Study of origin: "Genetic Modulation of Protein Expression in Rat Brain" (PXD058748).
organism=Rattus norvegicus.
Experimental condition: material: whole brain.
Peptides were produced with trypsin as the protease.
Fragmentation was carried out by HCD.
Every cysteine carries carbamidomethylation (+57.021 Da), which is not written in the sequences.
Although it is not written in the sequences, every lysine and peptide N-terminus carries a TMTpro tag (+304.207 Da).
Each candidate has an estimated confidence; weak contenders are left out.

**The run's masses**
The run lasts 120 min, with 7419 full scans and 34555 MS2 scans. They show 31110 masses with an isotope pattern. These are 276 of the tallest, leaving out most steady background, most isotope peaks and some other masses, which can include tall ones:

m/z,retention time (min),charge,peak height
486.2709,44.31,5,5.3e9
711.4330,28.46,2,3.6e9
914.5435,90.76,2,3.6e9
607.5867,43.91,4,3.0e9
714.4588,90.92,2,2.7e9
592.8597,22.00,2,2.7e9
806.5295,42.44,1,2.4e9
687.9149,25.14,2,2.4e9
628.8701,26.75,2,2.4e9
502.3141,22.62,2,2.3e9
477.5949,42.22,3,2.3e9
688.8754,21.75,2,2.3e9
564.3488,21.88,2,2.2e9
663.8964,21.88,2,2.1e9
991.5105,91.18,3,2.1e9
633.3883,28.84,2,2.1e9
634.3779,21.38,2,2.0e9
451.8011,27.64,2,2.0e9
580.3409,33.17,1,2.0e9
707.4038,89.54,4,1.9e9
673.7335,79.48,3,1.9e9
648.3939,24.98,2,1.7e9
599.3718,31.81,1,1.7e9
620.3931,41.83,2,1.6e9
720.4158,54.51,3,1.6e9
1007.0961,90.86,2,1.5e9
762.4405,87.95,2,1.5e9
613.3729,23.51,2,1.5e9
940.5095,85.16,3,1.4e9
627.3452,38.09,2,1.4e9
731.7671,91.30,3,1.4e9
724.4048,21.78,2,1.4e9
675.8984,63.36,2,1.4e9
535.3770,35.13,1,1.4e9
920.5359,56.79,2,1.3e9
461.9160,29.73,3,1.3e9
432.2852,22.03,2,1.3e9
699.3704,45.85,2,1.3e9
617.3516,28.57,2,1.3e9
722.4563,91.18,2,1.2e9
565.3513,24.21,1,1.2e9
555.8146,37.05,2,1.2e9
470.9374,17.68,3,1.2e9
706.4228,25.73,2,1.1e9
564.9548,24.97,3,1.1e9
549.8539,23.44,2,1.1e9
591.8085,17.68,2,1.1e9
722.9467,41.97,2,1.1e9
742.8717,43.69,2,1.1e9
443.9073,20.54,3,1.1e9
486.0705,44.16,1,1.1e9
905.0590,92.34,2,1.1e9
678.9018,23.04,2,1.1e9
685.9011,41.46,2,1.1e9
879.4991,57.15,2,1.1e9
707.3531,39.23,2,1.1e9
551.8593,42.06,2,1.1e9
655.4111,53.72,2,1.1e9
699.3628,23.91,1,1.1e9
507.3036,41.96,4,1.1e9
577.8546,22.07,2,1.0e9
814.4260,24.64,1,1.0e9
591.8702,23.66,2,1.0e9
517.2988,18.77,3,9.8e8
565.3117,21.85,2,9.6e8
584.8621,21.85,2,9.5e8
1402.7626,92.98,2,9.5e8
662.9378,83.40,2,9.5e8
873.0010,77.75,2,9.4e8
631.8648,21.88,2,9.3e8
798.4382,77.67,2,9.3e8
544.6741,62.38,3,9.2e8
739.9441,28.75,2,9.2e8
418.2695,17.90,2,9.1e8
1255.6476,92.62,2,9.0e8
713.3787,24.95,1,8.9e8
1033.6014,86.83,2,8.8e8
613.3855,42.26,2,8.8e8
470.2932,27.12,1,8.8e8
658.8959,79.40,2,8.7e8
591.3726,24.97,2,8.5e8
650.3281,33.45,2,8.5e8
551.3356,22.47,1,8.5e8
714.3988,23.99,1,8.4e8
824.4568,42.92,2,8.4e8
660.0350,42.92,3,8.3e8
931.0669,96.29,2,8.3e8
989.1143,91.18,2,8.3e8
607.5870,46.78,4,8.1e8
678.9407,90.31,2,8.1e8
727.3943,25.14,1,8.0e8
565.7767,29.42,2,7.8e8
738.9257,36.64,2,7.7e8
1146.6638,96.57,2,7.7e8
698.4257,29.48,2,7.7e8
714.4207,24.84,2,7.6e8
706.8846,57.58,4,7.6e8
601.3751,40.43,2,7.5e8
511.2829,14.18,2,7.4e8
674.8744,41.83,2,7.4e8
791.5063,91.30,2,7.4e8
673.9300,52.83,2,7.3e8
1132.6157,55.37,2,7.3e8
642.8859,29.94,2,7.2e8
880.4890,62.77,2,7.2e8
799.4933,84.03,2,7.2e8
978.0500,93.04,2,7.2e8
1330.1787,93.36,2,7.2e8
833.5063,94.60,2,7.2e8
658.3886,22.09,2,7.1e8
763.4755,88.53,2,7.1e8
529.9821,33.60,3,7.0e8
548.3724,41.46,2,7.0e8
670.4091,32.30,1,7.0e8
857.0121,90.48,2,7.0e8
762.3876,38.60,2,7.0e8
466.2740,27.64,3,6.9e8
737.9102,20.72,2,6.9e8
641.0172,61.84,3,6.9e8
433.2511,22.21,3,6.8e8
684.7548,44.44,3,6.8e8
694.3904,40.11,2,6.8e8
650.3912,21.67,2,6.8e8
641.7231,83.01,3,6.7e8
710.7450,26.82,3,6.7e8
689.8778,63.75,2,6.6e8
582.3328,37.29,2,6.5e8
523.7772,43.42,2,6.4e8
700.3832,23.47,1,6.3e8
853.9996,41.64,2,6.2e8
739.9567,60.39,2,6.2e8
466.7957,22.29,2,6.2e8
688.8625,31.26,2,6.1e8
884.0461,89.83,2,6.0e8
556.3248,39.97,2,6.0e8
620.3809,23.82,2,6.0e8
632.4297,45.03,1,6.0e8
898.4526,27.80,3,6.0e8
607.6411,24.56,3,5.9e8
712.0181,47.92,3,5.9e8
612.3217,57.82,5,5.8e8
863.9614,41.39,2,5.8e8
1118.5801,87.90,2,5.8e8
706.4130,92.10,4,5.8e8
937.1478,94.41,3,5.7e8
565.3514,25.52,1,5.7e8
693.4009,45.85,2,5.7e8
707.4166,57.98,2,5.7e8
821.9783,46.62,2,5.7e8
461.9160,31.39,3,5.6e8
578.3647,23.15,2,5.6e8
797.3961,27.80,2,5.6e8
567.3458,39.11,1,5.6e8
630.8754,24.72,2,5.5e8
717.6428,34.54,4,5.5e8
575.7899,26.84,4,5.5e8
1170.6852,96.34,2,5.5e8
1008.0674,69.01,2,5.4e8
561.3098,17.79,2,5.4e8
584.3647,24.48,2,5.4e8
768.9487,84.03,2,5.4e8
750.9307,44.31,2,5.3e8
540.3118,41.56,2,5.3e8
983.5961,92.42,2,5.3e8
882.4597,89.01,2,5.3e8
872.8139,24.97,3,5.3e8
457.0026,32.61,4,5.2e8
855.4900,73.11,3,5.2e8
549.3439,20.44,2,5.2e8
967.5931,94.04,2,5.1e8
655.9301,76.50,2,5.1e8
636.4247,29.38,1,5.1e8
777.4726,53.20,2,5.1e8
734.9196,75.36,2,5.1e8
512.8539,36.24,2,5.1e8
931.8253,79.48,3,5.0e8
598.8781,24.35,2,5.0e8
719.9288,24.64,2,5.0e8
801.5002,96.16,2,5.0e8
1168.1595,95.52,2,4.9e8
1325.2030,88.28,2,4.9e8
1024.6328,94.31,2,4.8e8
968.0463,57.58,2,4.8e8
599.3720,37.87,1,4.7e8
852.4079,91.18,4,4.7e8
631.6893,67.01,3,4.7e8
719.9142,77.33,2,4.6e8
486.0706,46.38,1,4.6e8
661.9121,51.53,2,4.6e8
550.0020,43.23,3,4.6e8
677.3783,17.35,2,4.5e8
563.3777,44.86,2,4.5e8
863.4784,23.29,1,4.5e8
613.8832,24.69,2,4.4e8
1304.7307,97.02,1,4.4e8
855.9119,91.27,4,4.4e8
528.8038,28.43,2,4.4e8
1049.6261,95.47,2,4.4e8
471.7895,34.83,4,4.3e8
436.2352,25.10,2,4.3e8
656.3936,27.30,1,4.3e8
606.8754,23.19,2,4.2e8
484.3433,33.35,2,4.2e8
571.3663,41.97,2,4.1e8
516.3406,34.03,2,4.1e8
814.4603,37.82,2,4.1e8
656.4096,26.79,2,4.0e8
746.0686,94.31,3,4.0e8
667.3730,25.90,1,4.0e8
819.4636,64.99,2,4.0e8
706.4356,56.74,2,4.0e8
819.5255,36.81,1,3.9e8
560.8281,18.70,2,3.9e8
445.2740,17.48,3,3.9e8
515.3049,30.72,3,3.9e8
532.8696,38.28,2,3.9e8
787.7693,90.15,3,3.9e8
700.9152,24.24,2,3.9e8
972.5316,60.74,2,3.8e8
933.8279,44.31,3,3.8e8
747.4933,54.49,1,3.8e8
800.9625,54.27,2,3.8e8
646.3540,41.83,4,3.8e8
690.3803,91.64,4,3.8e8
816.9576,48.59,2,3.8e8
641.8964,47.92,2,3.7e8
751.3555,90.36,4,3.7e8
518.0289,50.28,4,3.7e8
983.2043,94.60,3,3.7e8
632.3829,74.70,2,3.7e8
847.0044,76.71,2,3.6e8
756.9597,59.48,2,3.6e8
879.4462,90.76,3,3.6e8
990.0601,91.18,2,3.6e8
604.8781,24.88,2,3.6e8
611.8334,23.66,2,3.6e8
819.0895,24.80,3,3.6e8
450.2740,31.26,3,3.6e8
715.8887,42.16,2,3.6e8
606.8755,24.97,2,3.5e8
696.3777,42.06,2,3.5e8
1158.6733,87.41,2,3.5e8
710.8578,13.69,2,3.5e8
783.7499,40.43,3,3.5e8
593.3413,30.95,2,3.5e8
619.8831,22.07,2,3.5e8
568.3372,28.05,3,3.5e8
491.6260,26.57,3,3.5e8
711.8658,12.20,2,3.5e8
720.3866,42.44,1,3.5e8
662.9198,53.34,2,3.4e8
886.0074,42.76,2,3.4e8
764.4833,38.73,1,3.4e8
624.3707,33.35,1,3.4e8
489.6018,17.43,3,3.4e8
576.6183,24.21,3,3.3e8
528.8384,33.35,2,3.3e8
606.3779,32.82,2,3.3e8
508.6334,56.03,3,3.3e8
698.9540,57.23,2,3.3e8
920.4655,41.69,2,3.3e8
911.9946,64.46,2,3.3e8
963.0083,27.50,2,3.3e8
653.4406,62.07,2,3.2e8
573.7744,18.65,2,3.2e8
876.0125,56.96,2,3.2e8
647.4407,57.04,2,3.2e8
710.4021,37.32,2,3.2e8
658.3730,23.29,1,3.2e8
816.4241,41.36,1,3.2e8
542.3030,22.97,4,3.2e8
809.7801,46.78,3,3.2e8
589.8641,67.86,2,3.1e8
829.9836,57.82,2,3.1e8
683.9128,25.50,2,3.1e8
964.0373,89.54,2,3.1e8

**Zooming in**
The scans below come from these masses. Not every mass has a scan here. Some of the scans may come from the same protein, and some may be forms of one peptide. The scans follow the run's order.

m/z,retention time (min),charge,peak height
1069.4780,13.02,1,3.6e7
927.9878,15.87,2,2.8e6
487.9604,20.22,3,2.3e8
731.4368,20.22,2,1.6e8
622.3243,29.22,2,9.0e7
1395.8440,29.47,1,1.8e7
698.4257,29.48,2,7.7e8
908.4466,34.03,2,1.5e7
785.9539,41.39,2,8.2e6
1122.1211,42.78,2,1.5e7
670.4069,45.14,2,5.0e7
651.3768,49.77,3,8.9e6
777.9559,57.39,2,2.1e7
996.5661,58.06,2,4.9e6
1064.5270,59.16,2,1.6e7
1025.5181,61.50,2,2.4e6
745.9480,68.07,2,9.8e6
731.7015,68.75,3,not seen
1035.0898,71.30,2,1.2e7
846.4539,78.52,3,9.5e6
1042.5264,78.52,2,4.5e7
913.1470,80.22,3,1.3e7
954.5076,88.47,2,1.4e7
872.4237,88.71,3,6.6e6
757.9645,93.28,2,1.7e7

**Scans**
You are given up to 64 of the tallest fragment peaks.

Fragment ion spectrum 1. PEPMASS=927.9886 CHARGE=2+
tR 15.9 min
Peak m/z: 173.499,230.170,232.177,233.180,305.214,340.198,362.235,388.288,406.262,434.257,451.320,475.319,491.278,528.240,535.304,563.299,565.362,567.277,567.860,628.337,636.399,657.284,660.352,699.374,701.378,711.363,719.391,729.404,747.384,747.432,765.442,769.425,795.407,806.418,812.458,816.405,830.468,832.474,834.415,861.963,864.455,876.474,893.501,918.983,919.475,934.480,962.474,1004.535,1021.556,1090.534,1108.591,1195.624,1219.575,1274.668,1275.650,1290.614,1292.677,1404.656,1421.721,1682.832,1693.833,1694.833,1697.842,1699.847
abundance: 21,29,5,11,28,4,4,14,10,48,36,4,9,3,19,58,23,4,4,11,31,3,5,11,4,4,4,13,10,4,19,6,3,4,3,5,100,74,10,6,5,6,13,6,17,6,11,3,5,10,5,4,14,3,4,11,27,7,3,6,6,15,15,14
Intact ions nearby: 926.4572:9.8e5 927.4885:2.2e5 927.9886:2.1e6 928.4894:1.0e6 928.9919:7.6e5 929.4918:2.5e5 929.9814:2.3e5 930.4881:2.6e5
Interpretation: EEPSSQQEANK
Confidence in the match: 0.99
Marked peaks: 451.320: y1, 565.362: y2, 636.399: y3, 765.442: y4, 893.501: y5, 1021.556: y6, 1108.591: y7, 1195.624: y8, 1292.677: y9, 1421.721: y10, 711.363: y10 2+, 434.257: b1, 563.299: b2, 660.352: b3, 747.384: b4, 834.415: b5, 962.474: b6, 1090.534: b7, 1219.575: b8, 1290.614: b9, 1404.656: b10, 747.432: y4-H2O, 876.474: y5-NH3, 1004.535: y6-NH3, 1274.668: y9-H2O, 1275.650: y9-NH3, 816.405: b5-H2O, 406.262: a1, 535.304: a2, 719.391: a4, 806.418: a5, 934.480: a6, 918.983: prec-H2O 2+, 919.475: prec-NH3 2+, 528.240: int(PSSQQ), 657.284: int(PSSQQE), 305.214: tag ion

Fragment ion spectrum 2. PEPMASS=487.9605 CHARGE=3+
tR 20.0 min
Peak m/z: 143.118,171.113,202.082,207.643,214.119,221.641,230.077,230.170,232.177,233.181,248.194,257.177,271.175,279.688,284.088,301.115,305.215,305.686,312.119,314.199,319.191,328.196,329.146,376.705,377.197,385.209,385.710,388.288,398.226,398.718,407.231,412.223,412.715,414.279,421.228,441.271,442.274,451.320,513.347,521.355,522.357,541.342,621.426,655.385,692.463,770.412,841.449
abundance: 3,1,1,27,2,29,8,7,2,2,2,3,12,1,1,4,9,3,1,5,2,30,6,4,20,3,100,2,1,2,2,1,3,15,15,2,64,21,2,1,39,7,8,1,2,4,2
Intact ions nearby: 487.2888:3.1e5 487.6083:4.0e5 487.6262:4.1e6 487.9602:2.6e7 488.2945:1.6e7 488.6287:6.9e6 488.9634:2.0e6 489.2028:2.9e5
Interpretation: HVNDAVAK
Confidence in the match: 0.99
Marked peaks: 451.320: y1, 522.357: y2, 621.426: y3, 692.463: y4, 442.274: b1, 221.641: b1 2+, 541.342: b2, 271.175: b2 2+, 655.385: b3, 328.196: b3 2+, 770.412: b4, 385.710: b4 2+, 841.449: b5, 421.228: b5 2+, 319.191: b3-H2O 2+, 376.705: b4-H2O 2+, 377.197: b4-NH3 2+, 412.223: b5-H2O 2+, 412.715: b5-NH3 2+, 414.279: a1, 513.347: a2, 143.118: int(AV-CO), 171.113: int(AV), 202.082: int(ND-CO), 214.119: int(VN), 230.077: int(ND), 301.115: int(NDA), 329.146: int(VND), 305.215: tag ion

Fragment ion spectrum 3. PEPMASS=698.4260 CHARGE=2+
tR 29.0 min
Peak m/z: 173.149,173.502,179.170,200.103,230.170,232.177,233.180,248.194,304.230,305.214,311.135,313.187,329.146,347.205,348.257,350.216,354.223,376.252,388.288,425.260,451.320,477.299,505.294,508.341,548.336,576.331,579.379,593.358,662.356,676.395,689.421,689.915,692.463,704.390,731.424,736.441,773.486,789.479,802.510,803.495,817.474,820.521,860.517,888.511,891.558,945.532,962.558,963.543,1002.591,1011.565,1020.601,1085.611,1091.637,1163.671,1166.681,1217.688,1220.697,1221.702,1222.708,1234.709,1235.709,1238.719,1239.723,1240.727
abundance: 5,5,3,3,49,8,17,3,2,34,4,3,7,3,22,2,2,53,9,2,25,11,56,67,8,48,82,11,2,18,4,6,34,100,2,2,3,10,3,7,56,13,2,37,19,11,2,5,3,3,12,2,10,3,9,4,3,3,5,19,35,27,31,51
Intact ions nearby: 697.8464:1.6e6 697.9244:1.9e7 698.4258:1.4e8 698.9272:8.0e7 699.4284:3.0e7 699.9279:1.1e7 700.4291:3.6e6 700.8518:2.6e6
Interpretation: AEAQIAGK
Confidence in the match: 0.99
Marked peaks: 451.320: y1, 508.341: y2, 579.379: y3, 692.463: y4, 820.521: y5, 891.558: y6, 1020.601: y7, 376.252: b1, 505.294: b2, 576.331: b3, 704.390: b4, 817.474: b5, 888.511: b6, 945.532: b7, 803.495: y5-NH3, 1002.591: y7-H2O, 348.257: a1, 477.299: a2, 548.336: a3, 676.395: a4, 789.479: a5, 860.517: a6, 689.421: prec-H2O 2+, 689.915: prec-NH3 2+, 200.103: int(AQ), 311.135: int(EAQ-H2O), 313.187: int(AQI), 329.146: int(EAQ), 305.214: tag ion

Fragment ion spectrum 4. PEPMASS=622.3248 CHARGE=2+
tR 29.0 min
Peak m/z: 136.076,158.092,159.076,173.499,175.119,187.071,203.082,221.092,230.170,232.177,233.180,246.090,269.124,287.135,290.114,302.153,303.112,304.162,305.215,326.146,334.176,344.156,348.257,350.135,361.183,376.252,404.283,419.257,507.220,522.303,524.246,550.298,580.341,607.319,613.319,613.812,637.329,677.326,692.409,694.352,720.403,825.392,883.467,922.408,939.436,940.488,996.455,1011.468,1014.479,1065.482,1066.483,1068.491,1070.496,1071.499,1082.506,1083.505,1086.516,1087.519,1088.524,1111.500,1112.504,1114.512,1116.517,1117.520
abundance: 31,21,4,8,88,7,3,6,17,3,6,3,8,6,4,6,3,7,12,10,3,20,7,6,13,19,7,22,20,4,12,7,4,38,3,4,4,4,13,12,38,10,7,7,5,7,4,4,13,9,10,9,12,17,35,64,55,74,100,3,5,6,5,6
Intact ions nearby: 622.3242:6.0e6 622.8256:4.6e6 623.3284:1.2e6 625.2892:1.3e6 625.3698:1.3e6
Interpretation: NMGLYGER
Confidence in the match: 0.99
Marked peaks: 175.119: y1, 304.162: y2, 361.183: y3, 524.246: y4, 637.329: y5, 694.352: y6, 825.392: y7, 419.257: b1, 550.298: b2, 607.319: b3, 720.403: b4, 883.467: b5, 940.488: b6, 158.092: y1-NH3, 287.135: y2-NH3, 344.156: y3-NH3, 507.220: y4-NH3, 677.326: y6-NH3, 522.303: a2, 692.409: a4, 613.319: prec-H2O 2+, 613.812: prec-NH3 2+, 302.153: int(MGL), 334.176: int(GLY), 350.135: int(YGE), 136.076: immonium Y, 305.215: tag ion

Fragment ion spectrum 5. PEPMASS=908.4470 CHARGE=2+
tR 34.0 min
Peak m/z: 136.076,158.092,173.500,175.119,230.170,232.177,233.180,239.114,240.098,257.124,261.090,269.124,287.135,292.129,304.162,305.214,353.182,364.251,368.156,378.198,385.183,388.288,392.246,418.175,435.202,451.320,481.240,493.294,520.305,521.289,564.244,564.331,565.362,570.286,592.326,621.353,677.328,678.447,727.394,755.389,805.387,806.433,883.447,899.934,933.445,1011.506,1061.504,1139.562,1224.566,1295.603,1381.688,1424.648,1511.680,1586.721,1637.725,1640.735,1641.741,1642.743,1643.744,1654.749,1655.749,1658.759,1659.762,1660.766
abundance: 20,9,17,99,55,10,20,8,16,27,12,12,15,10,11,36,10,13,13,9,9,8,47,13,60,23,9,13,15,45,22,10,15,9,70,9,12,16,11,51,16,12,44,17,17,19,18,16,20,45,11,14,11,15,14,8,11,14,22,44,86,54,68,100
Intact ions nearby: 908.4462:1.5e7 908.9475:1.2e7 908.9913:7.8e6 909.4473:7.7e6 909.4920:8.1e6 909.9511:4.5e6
Interpretation: SEAYQQQIEMER
Confidence in the match: 0.99
Marked peaks: 175.119: y1, 304.162: y2, 435.202: y3, 564.244: y4, 677.328: y5, 805.387: y6, 933.445: y7, 1061.504: y8, 1224.566: y9, 1295.603: y10, 1424.648: y11, 392.246: b1, 521.289: b2, 592.326: b3, 755.389: b4, 883.447: b5, 1011.506: b6, 1139.562: b7, 1381.688: b9, 158.092: y1-NH3, 287.135: y2-NH3, 418.175: y3-NH3, 364.251: a1, 493.294: a2, 564.331: a3, 727.394: a4, 899.934: prec-NH3 2+, 257.124: int(QQ), 261.090: int(EM), 292.129: int(YQ), 385.183: int(QQQ), 136.076: immonium Y, 305.214: tag ion

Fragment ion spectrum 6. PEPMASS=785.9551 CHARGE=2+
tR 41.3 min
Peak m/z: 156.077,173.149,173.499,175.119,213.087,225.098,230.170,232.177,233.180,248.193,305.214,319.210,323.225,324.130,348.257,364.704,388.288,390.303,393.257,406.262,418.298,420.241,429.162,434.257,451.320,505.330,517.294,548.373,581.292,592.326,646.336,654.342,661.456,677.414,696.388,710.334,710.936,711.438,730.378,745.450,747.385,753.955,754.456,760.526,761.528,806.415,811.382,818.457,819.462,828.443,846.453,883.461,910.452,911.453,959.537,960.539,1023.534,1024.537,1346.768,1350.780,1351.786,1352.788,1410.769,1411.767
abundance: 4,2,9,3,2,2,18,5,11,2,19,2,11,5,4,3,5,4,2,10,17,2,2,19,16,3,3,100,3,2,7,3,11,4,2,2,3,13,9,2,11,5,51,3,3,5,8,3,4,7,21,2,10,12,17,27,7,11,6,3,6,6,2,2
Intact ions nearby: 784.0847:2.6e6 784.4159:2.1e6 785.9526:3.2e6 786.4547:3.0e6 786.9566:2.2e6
Interpretation: EM[+15.9949]ETVIPK
Confidence in the match: 0.99
Marked peaks: 451.320: y1, 548.373: y2, 661.456: y3, 760.526: y4, 434.257: b1, 581.292: b2, 710.334: b3, 811.382: b4, 910.452: b5, 1023.534: b6, 517.294: b2-CH4SO, 646.336: b3-CH4SO, 747.385: b4-CH4SO, 846.453: b5-CH4SO, 959.537: b6-CH4SO, 406.262: a1, 753.955: prec-CH4SO 2+, 305.214: tag ion, 911.453: b5 iso1

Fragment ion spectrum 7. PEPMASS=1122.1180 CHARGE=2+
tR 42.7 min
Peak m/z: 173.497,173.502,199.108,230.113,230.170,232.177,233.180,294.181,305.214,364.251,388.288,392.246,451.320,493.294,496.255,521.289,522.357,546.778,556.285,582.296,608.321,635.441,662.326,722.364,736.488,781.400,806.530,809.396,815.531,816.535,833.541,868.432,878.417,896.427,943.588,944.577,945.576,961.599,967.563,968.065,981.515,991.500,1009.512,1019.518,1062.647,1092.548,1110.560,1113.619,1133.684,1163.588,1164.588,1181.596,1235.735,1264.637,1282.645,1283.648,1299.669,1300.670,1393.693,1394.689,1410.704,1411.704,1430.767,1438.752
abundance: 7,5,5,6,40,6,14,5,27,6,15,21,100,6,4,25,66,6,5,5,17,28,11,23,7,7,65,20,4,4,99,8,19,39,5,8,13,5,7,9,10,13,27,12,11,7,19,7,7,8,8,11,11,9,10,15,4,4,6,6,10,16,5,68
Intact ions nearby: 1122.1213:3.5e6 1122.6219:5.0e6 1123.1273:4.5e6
Interpretation: SESNSSITATQPTLAK
Confidence in the match: 0.99
Marked peaks: 451.320: y1, 522.357: y2, 635.441: y3, 736.488: y4, 833.541: y5, 961.599: y6, 1062.647: y7, 1133.684: y8, 392.246: b1, 521.289: b2, 608.321: b3, 722.364: b4, 809.396: b5, 896.427: b6, 1009.512: b7, 1110.560: b8, 1181.596: b9, 1282.645: b10, 1410.704: b11, 815.531: y5-H2O, 943.588: y6-H2O, 944.577: y6-NH3, 878.417: b6-H2O, 991.500: b7-H2O, 1092.548: b8-H2O, 1163.588: b9-H2O, 1264.637: b10-H2O, 364.251: a1, 493.294: a2, 781.400: a5, 868.432: a6, 981.515: a7, 199.108: int(PT), 230.113: int(TQ), 305.214: tag ion, 1164.588: b9-H2O iso1, 1283.648: b10 iso1, 1411.704: b11 iso1

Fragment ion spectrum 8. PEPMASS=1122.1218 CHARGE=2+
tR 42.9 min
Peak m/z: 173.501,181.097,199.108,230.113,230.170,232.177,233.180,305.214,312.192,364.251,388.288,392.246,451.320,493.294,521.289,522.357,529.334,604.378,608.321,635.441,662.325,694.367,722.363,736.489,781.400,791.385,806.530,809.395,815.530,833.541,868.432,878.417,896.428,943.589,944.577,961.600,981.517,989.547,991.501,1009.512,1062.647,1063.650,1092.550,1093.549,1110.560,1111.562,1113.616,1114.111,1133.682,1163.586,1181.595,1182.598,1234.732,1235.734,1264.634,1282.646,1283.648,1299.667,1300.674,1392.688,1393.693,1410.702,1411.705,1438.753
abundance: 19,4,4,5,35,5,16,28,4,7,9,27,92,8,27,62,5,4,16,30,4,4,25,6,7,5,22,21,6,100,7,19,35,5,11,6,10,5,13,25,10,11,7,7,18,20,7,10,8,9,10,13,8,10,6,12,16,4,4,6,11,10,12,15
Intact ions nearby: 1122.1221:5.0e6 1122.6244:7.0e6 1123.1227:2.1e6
The same precursor as scan 7 and at about the same time. The peaks in common include scan 7's y1, y2, y3, y4, y5, y6, y7 and y8.
Interpretation: SESNSSITATQPTLAK
Confidence in the match: 0.99
Marked peaks: 451.320: y1, 522.357: y2, 635.441: y3, 736.489: y4, 833.541: y5, 961.600: y6, 1062.647: y7, 1133.682: y8, 1234.732: y9, 392.246: b1, 521.289: b2, 608.321: b3, 722.363: b4, 809.395: b5, 896.428: b6, 1009.512: b7, 1110.560: b8, 1181.595: b9, 1282.646: b10, 1410.702: b11, 815.530: y5-H2O, 943.589: y6-H2O, 944.577: y6-NH3, 791.385: b5-H2O, 878.417: b6-H2O, 991.501: b7-H2O, 1092.550: b8-H2O, 1163.586: b9-H2O, 1264.634: b10-H2O, 1392.688: b11-H2O, 364.251: a1, 493.294: a2, 694.367: a4, 781.400: a5, 868.432: a6, 981.517: a7, 1113.616: prec-NH3 2+, 181.097: int(PT-H2O), 199.108: int(PT), 230.113: int(TQ), 312.192: int(PTL), 305.214: tag ion, 1063.650: y7 iso1, 1093.549: b8-H2O iso1, 1111.562: b8 iso1, 1114.111: prec-NH3 2+ iso1, 1182.598: b9 iso1, 1235.734: y9 iso1, 1283.648: b10 iso1, 1411.705: b11 iso1

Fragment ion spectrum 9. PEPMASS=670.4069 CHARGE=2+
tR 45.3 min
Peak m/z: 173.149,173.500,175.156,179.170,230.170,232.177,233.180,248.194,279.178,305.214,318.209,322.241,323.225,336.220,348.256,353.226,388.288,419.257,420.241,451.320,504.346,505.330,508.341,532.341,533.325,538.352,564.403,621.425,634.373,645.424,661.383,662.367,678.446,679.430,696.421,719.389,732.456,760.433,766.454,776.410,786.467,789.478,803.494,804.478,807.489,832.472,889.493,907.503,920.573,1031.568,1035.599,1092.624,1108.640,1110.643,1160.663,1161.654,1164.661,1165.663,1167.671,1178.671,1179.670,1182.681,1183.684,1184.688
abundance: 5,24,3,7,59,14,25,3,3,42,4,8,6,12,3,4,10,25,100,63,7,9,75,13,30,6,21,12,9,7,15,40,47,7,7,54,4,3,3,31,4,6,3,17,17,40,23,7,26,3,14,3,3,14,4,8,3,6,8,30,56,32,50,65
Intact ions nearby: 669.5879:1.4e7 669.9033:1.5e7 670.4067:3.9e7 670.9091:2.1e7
Interpretation: DLEGIGK
Confidence in the match: 0.99
Marked peaks: 451.320: y1, 508.341: y2, 621.425: y3, 678.446: y4, 807.489: y5, 920.573: y6, 420.241: b1, 533.325: b2, 662.367: b3, 719.389: b4, 832.472: b5, 889.493: b6, 789.478: y5-H2O, 505.330: a2, 634.373: a3, 804.478: a5, 305.214: tag ion

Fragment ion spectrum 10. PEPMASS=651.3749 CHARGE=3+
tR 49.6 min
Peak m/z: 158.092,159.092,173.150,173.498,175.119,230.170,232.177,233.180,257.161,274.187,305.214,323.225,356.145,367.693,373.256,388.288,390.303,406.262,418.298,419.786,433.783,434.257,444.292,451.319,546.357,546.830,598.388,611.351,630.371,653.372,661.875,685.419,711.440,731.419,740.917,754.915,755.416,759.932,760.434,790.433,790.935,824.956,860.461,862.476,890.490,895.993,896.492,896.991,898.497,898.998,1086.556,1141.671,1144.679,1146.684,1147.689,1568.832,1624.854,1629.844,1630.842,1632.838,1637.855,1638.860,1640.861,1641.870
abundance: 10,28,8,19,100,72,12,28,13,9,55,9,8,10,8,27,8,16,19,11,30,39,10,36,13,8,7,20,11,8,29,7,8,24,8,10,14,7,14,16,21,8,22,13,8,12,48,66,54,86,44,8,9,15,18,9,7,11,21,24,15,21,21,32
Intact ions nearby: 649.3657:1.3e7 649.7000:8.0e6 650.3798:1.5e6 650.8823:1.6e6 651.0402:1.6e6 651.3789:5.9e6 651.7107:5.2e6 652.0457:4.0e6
Interpretation: EKPEETWAVVR
Confidence in the match: 0.99
Marked peaks: 175.119: y1, 274.187: y2, 373.256: y3, 444.292: y4, 630.371: y5, 731.419: y6, 860.461: y7, 1086.556: y9, 759.932: y10 2+, 434.257: b1, 433.783: b2 2+, 546.830: b4 2+, 611.351: b5 2+, 661.875: b6 2+, 754.915: b7 2+, 790.433: b8 2+, 158.092: y1-NH3, 257.161: y2-NH3, 406.262: a1, 356.145: int(PEE), 159.092: immonium W, 305.214: tag ion, 755.416: b7 2+ iso1, 760.434: y10 2+ iso1, 790.935: b8 2+ iso1

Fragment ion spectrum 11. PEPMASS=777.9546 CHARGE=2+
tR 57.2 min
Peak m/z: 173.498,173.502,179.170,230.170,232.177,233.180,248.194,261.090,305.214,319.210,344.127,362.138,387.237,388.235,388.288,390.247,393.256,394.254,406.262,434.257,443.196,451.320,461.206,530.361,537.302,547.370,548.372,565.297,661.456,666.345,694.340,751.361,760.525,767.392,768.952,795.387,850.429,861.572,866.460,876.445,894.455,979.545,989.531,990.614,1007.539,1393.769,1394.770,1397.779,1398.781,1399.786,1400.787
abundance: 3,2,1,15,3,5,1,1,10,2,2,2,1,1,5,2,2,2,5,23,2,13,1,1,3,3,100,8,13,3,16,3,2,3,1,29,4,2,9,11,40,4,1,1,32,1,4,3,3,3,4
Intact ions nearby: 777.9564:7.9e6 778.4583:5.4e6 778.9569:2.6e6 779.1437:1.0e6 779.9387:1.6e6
Against scan 6, this peptide measures about 16.00 Da lighter. Recurring here: that scan's b1, y1, y2, y3 and y4. Shifted by that mass: scan 6's b2 to 565.297, b3 to 694.340, b4 to 795.387, b5 to 894.455, b6 to 1007.539.
Interpretation: EMETVIPK
Confidence in the match: 0.99
Marked peaks: 451.320: y1, 548.372: y2, 661.456: y3, 760.525: y4, 861.572: y5, 990.614: y6, 434.257: b1, 565.297: b2, 694.340: b3, 795.387: b4, 894.455: b5, 1007.539: b6, 530.361: y2-H2O, 876.445: b5-H2O, 989.531: b6-H2O, 406.262: a1, 537.302: a2, 666.345: a3, 767.392: a4, 866.460: a5, 979.545: a6, 768.952: prec-H2O 2+, 261.090: int(ME), 344.127: int(MET-H2O), 362.138: int(MET), 461.206: int(METV), 305.214: tag ion

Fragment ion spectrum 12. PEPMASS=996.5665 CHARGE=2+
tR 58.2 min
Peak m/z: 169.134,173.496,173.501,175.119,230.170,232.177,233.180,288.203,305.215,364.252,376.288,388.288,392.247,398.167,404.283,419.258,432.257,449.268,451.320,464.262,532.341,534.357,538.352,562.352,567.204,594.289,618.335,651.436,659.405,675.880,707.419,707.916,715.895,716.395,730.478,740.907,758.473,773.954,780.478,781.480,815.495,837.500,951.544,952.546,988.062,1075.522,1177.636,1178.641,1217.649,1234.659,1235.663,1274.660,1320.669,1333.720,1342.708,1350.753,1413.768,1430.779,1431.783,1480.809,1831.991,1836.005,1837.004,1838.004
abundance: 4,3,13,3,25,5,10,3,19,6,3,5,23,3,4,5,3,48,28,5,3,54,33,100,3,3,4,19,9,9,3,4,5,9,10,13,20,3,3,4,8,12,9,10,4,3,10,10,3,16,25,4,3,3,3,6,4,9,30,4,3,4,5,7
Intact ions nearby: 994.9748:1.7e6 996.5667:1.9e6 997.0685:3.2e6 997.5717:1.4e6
Interpretation: SGLPVGPENGELSK
Confidence in the match: 0.99
Marked peaks: 451.320: y1, 538.352: y2, 651.436: y3, 780.478: y4, 837.500: y5, 951.544: y6, 1177.636: y8, 1234.659: y9, 1333.720: y10, 1430.779: y11, 715.895: y11 2+, 392.247: b1, 449.268: b2, 562.352: b3, 659.405: b4, 758.473: b5, 815.495: b6, 364.252: a1, 534.357: a3, 730.478: a5, 988.062: prec-NH3 2+, 398.167: int(GPEN), 594.289: int(PVGPEN), 305.215: tag ion, 952.546: y6 iso1, 1178.641: y8 iso1

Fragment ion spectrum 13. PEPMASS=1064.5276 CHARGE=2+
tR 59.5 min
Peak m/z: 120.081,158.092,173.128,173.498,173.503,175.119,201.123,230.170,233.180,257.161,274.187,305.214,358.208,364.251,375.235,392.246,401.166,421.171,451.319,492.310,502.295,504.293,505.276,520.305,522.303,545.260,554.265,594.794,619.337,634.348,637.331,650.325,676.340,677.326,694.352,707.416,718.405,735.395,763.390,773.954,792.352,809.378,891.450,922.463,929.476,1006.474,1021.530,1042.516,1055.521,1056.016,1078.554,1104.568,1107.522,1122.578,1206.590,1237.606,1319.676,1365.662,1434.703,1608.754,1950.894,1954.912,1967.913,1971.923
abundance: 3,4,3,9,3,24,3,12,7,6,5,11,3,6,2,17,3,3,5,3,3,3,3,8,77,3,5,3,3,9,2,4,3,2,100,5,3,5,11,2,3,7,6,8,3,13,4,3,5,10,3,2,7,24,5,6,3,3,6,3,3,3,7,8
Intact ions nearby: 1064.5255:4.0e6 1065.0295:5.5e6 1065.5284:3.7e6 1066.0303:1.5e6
Interpretation: SQNEQDTVLDGDFTVR
Confidence in the match: 0.99
Marked peaks: 175.119: y1, 274.187: y2, 375.235: y3, 522.303: y4, 637.331: y5, 694.352: y6, 809.378: y7, 922.463: y8, 1021.530: y9, 1122.578: y10, 1237.606: y11, 1365.662: y12, 1608.754: y14, 392.246: b1, 520.305: b2, 634.348: b3, 763.390: b4, 891.450: b5, 1006.474: b6, 1107.522: b7, 1206.590: b8, 1319.676: b9, 1434.703: b10, 158.092: y1-NH3, 257.161: y2-NH3, 358.208: y3-NH3, 504.293: y4-H2O, 505.276: y4-NH3, 676.340: y6-H2O, 677.326: y6-NH3, 792.352: y7-NH3, 1104.568: y10-H2O, 502.295: b2-H2O, 364.251: a1, 492.310: a2, 735.395: a4, 1055.521: prec-H2O 2+, 1056.016: prec-NH3 2+, 173.128: int(TV-CO), 201.123: int(TV), 401.166: int(LDGD), 421.171: int(GDFT), 120.081: immonium F, 305.214: tag ion

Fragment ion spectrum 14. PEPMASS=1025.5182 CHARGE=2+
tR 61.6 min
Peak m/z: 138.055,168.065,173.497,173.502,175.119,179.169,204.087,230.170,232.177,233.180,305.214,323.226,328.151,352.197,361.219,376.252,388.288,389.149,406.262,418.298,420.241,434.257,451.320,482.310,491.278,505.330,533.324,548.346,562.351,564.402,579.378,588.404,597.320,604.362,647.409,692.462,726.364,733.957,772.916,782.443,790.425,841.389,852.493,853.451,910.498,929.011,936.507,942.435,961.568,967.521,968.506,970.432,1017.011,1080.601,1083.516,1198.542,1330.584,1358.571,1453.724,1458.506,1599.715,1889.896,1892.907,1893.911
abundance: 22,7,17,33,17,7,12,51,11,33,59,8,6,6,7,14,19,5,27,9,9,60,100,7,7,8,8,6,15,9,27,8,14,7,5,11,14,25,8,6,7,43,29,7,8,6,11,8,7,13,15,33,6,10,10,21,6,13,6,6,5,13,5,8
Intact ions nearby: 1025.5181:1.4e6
Interpretation: EYEDEIDCLQK
Confidence in the match: 0.99
Marked peaks: 451.320: y1, 579.378: y2, 692.462: y3, 852.493: y4, 967.521: y5, 1080.601: y6, 1453.724: y9, 434.257: b1, 597.320: b2, 726.364: b3, 841.389: b4, 970.432: b5, 1083.516: b6, 1198.542: b7, 1358.571: b8, 1599.715: b10, 562.351: y2-NH3, 406.262: a1, 942.435: a5, 1330.584: a8, 1017.011: prec-NH3 2+, 389.149: int(IDC), 305.214: tag ion

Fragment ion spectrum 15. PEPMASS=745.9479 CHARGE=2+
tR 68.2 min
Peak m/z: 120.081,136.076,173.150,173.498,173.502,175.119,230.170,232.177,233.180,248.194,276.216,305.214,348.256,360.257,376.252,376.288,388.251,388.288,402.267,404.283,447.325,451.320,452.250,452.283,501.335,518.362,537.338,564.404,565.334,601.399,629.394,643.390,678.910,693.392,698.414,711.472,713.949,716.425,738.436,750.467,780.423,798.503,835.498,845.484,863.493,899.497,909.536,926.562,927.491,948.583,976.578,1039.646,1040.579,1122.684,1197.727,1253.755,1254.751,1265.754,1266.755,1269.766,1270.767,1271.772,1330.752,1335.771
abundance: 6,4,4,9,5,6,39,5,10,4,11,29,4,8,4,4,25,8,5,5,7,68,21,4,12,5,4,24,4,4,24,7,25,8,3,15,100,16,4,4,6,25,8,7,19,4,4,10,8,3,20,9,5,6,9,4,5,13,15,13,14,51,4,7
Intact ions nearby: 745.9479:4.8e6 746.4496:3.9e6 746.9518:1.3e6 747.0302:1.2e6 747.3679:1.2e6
Interpretation: M[+15.9949]LQSFIK
Confidence in the match: 0.99
Marked peaks: 451.320: y1, 564.404: y2, 711.472: y3, 798.503: y4, 926.562: y5, 1039.646: y6, 452.250: b1, 565.334: b2, 693.392: b3, 780.423: b4, 927.491: b5, 1040.579: b6, 909.536: y5-NH3, 501.335: b2-CH4SO, 629.394: b3-CH4SO, 716.425: b4-CH4SO, 863.493: b5-CH4SO, 976.578: b6-CH4SO, 537.338: a2, 899.497: a5, 713.949: prec-CH4SO 2+, 120.081: immonium F, 305.214: tag ion

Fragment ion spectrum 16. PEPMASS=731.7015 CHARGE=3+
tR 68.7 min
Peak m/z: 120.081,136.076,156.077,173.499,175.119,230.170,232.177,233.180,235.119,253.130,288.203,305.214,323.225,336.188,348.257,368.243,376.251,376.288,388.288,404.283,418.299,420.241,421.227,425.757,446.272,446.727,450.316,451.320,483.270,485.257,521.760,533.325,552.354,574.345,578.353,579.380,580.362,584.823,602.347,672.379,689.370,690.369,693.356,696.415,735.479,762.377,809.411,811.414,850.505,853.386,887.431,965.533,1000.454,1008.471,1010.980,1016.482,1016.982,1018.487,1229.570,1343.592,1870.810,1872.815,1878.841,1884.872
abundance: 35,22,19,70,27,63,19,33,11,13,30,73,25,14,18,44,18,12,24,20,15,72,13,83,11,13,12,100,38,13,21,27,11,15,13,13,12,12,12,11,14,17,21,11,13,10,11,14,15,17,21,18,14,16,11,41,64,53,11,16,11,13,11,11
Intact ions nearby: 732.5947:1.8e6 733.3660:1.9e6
Interpretation: DLCCFLDDDRQK
Confidence in the match: 0.99
Marked peaks: 451.320: y1, 579.380: y2, 735.479: y3, 368.243: y3 2+, 850.505: y4, 425.757: y4 2+, 965.533: y5, 483.270: y5 2+, 887.431: y11 2+, 420.241: b1, 533.325: b2, 693.356: b3, 853.386: b4, 1000.454: b5, 1343.592: b8, 120.081: immonium F, 305.214: tag ion

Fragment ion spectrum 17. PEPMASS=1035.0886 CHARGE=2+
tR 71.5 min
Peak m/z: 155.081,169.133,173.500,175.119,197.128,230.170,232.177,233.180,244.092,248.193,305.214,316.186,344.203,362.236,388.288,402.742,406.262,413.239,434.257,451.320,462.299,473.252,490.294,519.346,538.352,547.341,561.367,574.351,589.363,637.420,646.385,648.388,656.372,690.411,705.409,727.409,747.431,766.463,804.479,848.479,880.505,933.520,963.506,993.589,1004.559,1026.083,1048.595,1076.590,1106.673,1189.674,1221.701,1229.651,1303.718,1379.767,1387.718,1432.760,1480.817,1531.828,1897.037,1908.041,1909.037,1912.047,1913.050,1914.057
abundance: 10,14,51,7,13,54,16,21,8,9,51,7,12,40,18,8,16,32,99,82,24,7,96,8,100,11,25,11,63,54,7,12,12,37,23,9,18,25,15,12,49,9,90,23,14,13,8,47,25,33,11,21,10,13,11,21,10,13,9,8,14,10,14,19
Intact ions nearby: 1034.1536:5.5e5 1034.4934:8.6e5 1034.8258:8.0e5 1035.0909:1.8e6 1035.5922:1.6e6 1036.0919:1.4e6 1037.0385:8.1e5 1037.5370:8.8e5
Interpretation: GQVTGTDLINEVSK
Confidence in the match: 0.99
Marked peaks: 451.320: y1, 538.352: y2, 637.420: y3, 766.463: y4, 880.505: y5, 993.589: y6, 1106.673: y7, 1221.701: y8, 1379.767: y10, 1480.817: y11, 362.236: b1, 490.294: b2, 589.363: b3, 690.411: b4, 747.431: b5, 848.479: b6, 963.506: b7, 1076.590: b8, 1189.674: b9, 1303.718: b10, 1432.760: b11, 1531.828: b12, 462.299: a2, 561.367: a3, 1048.595: a8, 1026.083: prec-H2O 2+, 244.092: int(NE), 305.214: tag ion

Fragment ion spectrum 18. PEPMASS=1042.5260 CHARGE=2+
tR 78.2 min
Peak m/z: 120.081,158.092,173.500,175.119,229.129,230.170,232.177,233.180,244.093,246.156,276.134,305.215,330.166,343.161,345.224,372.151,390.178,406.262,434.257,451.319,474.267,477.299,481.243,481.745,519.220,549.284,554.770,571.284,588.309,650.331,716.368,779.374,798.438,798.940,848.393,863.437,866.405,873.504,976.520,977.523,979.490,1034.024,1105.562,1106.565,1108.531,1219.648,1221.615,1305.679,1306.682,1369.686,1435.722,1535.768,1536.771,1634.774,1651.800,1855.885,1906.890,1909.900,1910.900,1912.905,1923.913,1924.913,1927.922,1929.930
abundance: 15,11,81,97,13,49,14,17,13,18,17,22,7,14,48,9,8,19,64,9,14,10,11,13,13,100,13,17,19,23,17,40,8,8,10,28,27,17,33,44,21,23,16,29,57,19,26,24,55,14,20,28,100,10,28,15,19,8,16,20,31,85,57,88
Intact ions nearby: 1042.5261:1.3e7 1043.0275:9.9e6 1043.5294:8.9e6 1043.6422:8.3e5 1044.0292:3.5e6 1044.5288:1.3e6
Interpretation: EDTESLEIFQNEVAR
Confidence in the match: 0.99
Marked peaks: 175.119: y1, 246.156: y2, 345.224: y3, 474.267: y4, 588.309: y5, 716.368: y6, 863.437: y7, 976.520: y8, 1105.562: y9, 1305.679: y11, 1535.768: y13, 434.257: b1, 549.284: b2, 650.331: b3, 779.374: b4, 866.405: b5, 979.490: b6, 1108.531: b7, 1221.615: b8, 158.092: y1-NH3, 229.129: y2-NH3, 571.284: y5-NH3, 848.393: b5-H2O, 406.262: a1, 244.093: int(NE), 276.134: int(FQ), 330.166: int(ESL), 343.161: int(NEV), 372.151: int(QNE), 390.178: int(FQN), 519.220: int(FQNE), 120.081: immonium F, 305.215: tag ion

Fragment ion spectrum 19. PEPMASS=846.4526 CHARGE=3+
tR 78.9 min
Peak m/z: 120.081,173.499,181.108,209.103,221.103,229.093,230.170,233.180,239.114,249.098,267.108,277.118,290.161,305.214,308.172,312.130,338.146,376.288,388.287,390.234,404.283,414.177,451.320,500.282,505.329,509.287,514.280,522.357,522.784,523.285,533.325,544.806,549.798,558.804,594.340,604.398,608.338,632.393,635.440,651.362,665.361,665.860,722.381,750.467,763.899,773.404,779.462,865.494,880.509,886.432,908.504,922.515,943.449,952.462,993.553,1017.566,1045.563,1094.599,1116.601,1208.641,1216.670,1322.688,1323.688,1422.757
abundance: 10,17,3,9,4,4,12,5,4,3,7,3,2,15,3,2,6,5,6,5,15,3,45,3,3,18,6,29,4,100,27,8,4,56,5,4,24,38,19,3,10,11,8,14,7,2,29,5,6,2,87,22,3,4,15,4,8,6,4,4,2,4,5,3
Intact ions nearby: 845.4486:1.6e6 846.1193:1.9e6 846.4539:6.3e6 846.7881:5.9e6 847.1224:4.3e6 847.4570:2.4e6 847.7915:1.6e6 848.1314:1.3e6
Interpretation: VEVFEHAVNNTAGDDLAK
Confidence in the match: 0.99
Marked peaks: 451.320: y1, 522.357: y2, 635.440: y3, 750.467: y4, 865.494: y5, 922.515: y6, 993.553: y7, 1094.599: y8, 1208.641: y9, 1322.688: y10, 404.283: b1, 533.325: b2, 632.393: b3, 779.462: b4, 908.504: b5, 1045.563: b6, 523.285: b6 2+, 1116.601: b7, 558.804: b7 2+, 608.338: b8 2+, 665.361: b9 2+, 722.381: b10 2+, 514.280: b6-H2O 2+, 549.798: b7-H2O 2+, 763.899: b11-H2O 2+, 943.449: b15-NH3 2+, 376.288: a1, 505.329: a2, 604.398: a3, 880.509: a5, 1017.566: a6, 181.108: int(HA-CO), 209.103: int(HA), 229.093: int(NN), 239.114: int(EH-CO), 249.098: int(EH-H2O), 267.108: int(EH), 277.118: int(FE), 308.172: int(HAV), 338.146: int(EHA), 414.177: int(FEH), 120.081: immonium F, 305.214: tag ion, 665.860: b9 2+ iso1, 1323.688: y10 iso1

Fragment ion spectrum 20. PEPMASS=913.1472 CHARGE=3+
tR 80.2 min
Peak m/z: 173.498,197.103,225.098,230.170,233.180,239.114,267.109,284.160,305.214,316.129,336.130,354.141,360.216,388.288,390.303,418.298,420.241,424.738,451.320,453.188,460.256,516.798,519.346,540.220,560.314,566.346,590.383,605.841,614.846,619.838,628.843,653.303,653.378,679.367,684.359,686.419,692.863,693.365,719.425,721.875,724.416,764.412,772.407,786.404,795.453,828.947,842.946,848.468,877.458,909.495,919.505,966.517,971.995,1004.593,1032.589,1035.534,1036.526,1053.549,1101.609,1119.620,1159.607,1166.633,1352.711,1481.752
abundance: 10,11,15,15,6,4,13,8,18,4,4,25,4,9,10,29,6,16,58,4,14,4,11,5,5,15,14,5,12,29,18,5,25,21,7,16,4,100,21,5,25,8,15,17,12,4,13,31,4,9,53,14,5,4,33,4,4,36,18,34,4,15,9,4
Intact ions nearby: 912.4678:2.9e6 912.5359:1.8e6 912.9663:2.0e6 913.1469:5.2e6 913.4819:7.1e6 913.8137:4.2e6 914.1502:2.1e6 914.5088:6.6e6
Interpretation: ITAEEAISHEWISGNAASDK
Confidence in the match: 0.99
Marked peaks: 451.320: y1, 566.346: y2, 653.378: y3, 724.416: y4, 795.453: y5, 909.495: y6, 966.517: y7, 1053.549: y8, 1166.633: y9, 1352.711: y10, 1481.752: y11, 418.298: b1, 519.346: b2, 590.383: b3, 719.425: b4, 848.468: b5, 919.505: b6, 1032.589: b7, 1119.620: b8, 628.843: b9 2+, 693.365: b10 2+, 786.404: b11 2+, 842.946: b12 2+, 971.995: b15 2+, 1035.534: y8-H2O, 1036.526: y8-NH3, 1101.609: b8-H2O, 619.838: b9-H2O 2+, 684.359: b10-H2O 2+, 877.458: b13-H2O 2+, 390.303: a1, 1004.593: a7, 197.103: int(SH-CO), 225.098: int(SH), 239.114: int(HE-CO), 267.109: int(HE), 316.129: int(EW), 336.130: int(SHE-H2O), 354.141: int(SHE), 453.188: int(HEW), 540.220: int(SHEW), 305.214: tag ion

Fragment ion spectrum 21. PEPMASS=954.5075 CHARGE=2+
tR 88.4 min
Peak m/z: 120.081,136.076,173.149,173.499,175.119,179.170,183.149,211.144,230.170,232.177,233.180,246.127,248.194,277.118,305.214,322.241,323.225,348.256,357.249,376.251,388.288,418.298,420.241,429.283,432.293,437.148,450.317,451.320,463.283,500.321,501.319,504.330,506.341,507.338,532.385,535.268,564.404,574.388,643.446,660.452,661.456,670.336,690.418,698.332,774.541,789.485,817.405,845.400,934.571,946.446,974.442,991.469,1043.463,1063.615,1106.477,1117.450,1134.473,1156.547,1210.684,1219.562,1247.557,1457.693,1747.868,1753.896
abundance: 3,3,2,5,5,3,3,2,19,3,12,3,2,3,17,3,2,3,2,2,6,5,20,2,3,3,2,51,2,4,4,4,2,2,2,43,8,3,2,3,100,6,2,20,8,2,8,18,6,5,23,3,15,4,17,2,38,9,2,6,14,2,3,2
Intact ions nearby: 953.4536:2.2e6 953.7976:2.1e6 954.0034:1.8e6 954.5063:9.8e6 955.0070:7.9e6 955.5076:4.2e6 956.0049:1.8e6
Interpretation: DDYFECIPLK
Confidence in the match: 0.99
Marked peaks: 451.320: y1, 564.404: y2, 661.456: y3, 774.541: y4, 934.571: y5, 1063.615: y6, 1210.684: y7, 420.241: b1, 535.268: b2, 698.332: b3, 845.400: b4, 974.442: b5, 1134.473: b6, 1247.557: b7, 1457.693: b9, 643.446: y3-H2O, 670.336: a3, 817.405: a4, 946.446: a5, 1106.477: a6, 1219.562: a7, 183.149: int(IP-CO), 211.144: int(IP), 277.118: int(FE), 437.148: int(FEC), 120.081: immonium F, 136.076: immonium Y, 305.214: tag ion

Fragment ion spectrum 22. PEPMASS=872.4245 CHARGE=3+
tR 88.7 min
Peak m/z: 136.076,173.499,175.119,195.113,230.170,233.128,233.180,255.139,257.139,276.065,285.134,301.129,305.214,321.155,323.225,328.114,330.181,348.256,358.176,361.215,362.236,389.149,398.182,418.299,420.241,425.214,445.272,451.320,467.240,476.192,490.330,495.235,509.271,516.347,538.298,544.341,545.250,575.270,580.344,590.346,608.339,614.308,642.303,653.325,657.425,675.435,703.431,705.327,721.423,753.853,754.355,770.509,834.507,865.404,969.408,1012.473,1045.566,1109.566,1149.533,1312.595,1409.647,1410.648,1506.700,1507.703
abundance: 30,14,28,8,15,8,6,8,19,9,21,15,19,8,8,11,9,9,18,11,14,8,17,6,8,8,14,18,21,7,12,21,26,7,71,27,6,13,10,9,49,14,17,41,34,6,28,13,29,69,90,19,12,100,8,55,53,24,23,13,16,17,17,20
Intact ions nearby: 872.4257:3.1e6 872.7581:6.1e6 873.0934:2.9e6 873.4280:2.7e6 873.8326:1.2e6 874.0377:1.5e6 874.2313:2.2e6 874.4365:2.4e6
Interpretation: GM[+15.9949]VLLCDPPYHFPDDLSYR
Confidence in the match: 0.99
Marked peaks: 175.119: y1, 425.214: y3, 538.298: y4, 653.325: y5, 865.404: y7, 1012.473: y8, 1149.533: y9, 575.270: y9 2+, 1312.595: y10, 1409.647: y11, 705.327: y11 2+, 1506.700: y12, 753.853: y12 2+, 362.236: b1, 509.271: b2, 608.339: b3, 721.423: b4, 834.507: b5, 1109.566: b7, 321.155: y2-NH3, 445.272: b2-CH4SO, 544.341: b3-CH4SO, 657.425: b4-CH4SO, 770.509: b5-CH4SO, 1045.566: b7-CH4SO, 580.344: a3, 195.113: int(PP), 257.139: int(HF-CO), 276.065: int(CD), 285.134: int(HF), 301.129: int(YH), 328.114: int(PDD), 358.176: int(PPY), 389.149: int(LCD), 398.182: int(PYH), 495.235: int(PPYH), 545.250: int(PYHF), 642.303: int(PPYHF), 136.076: immonium Y, 305.214: tag ion, 754.355: y12 2+ iso1, 1410.648: y11 iso1, 1507.703: y12 iso1

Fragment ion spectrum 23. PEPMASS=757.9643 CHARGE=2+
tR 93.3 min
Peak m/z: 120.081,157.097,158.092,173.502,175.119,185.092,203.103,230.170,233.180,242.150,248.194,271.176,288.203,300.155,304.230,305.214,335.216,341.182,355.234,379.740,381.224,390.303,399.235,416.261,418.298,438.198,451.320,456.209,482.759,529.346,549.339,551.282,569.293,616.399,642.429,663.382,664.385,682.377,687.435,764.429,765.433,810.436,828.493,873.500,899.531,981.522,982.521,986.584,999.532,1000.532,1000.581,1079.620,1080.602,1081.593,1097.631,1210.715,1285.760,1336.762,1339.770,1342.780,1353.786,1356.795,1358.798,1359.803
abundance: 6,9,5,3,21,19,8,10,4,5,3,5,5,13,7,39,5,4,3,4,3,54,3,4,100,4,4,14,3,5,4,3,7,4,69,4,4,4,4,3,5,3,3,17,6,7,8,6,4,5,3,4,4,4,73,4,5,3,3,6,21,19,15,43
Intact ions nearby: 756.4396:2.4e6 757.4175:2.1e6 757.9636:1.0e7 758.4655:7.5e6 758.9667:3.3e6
Interpretation: LPTAADLLQIR
Confidence in the match: 0.99
Marked peaks: 175.119: y1, 288.203: y2, 416.261: y3, 529.346: y4, 642.429: y5, 828.493: y7, 899.531: y8, 1000.581: y9, 1097.631: y10, 418.298: b1, 616.399: b3, 687.435: b4, 873.500: b6, 986.584: b7, 158.092: y1-NH3, 271.176: y2-NH3, 399.235: y3-NH3, 1079.620: y10-H2O, 1080.602: y10-NH3, 390.303: a1, 242.150: int(LQ), 300.155: int(ADL), 341.182: int(PTAA), 355.234: int(LLQ), 456.209: int(PTAAD), 569.293: int(PTAADL), 305.214: tag ion

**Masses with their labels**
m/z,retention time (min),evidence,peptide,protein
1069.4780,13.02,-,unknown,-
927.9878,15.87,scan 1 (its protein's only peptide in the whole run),EEPSSQQEANK,Slc9a9 (rests on one peptide)
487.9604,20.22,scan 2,HVNDAVAK,Aldh5a1
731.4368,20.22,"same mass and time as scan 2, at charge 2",HVNDAVAK,Aldh5a1
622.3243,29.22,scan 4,NMGLYGER,Got2
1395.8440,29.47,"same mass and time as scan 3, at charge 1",AEAQIAGK,Got2
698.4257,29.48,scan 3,AEAQIAGK,Got2
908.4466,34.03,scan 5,SEAYQQQIEMER,Dst
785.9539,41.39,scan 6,EM[+15.9949]ETVIPK,Osbpl1a
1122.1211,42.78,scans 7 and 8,SESNSSITATQPTLAK,Dst
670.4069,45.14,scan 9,DLEGIGK,Dst
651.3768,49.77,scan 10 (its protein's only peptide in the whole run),EKPEETWAVVR,Ctnna3 (rests on one peptide)
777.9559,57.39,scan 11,EMETVIPK,Osbpl1a
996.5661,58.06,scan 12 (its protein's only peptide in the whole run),SGLPVGPENGELSK,Srpra (rests on one peptide)
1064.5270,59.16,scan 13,SQNEQDTVLDGDFTVR,Itih4
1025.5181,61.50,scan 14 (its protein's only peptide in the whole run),EYEDEIDCLQK,Obi1 (rests on one peptide)
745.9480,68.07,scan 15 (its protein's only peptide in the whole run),M[+15.9949]LQSFIK,Atp5mpl (rests on one peptide)
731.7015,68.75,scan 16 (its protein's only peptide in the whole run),DLCCFLDDDRQK,Ccdc85a (rests on one peptide)
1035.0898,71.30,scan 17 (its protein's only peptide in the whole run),GQVTGTDLINEVSK,Nsdhl (rests on one peptide)
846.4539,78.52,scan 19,VEVFEHAVNNTAGDDLAK,Mtor
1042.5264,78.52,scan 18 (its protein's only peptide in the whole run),EDTESLEIFQNEVAR,Erp44 (rests on one peptide)
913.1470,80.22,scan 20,ITAEEAISHEWISGNAASDK,Camkv
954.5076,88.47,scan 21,DDYFECIPLK,Clmn
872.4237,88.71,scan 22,GM[+15.9949]VLLCDPPYHFPDDLSYR,Cntn1
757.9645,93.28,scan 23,LPTAADLLQIR,Atp9a

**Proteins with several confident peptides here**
- Scans 3 and 4: 2 peptides of Aspartate aminotransferase, mitochondrial (Got2, P00507). These scans cover residues 83-90 and 280-287 of its 430 residues.
- Scans 5, 7, 8 and 9: 3 peptides of Dystonin (Dst, A0A8I5ZQD4). These scans cover residues 1461-1467, 6408-6419 and 7455-7470 of its 7701 residues.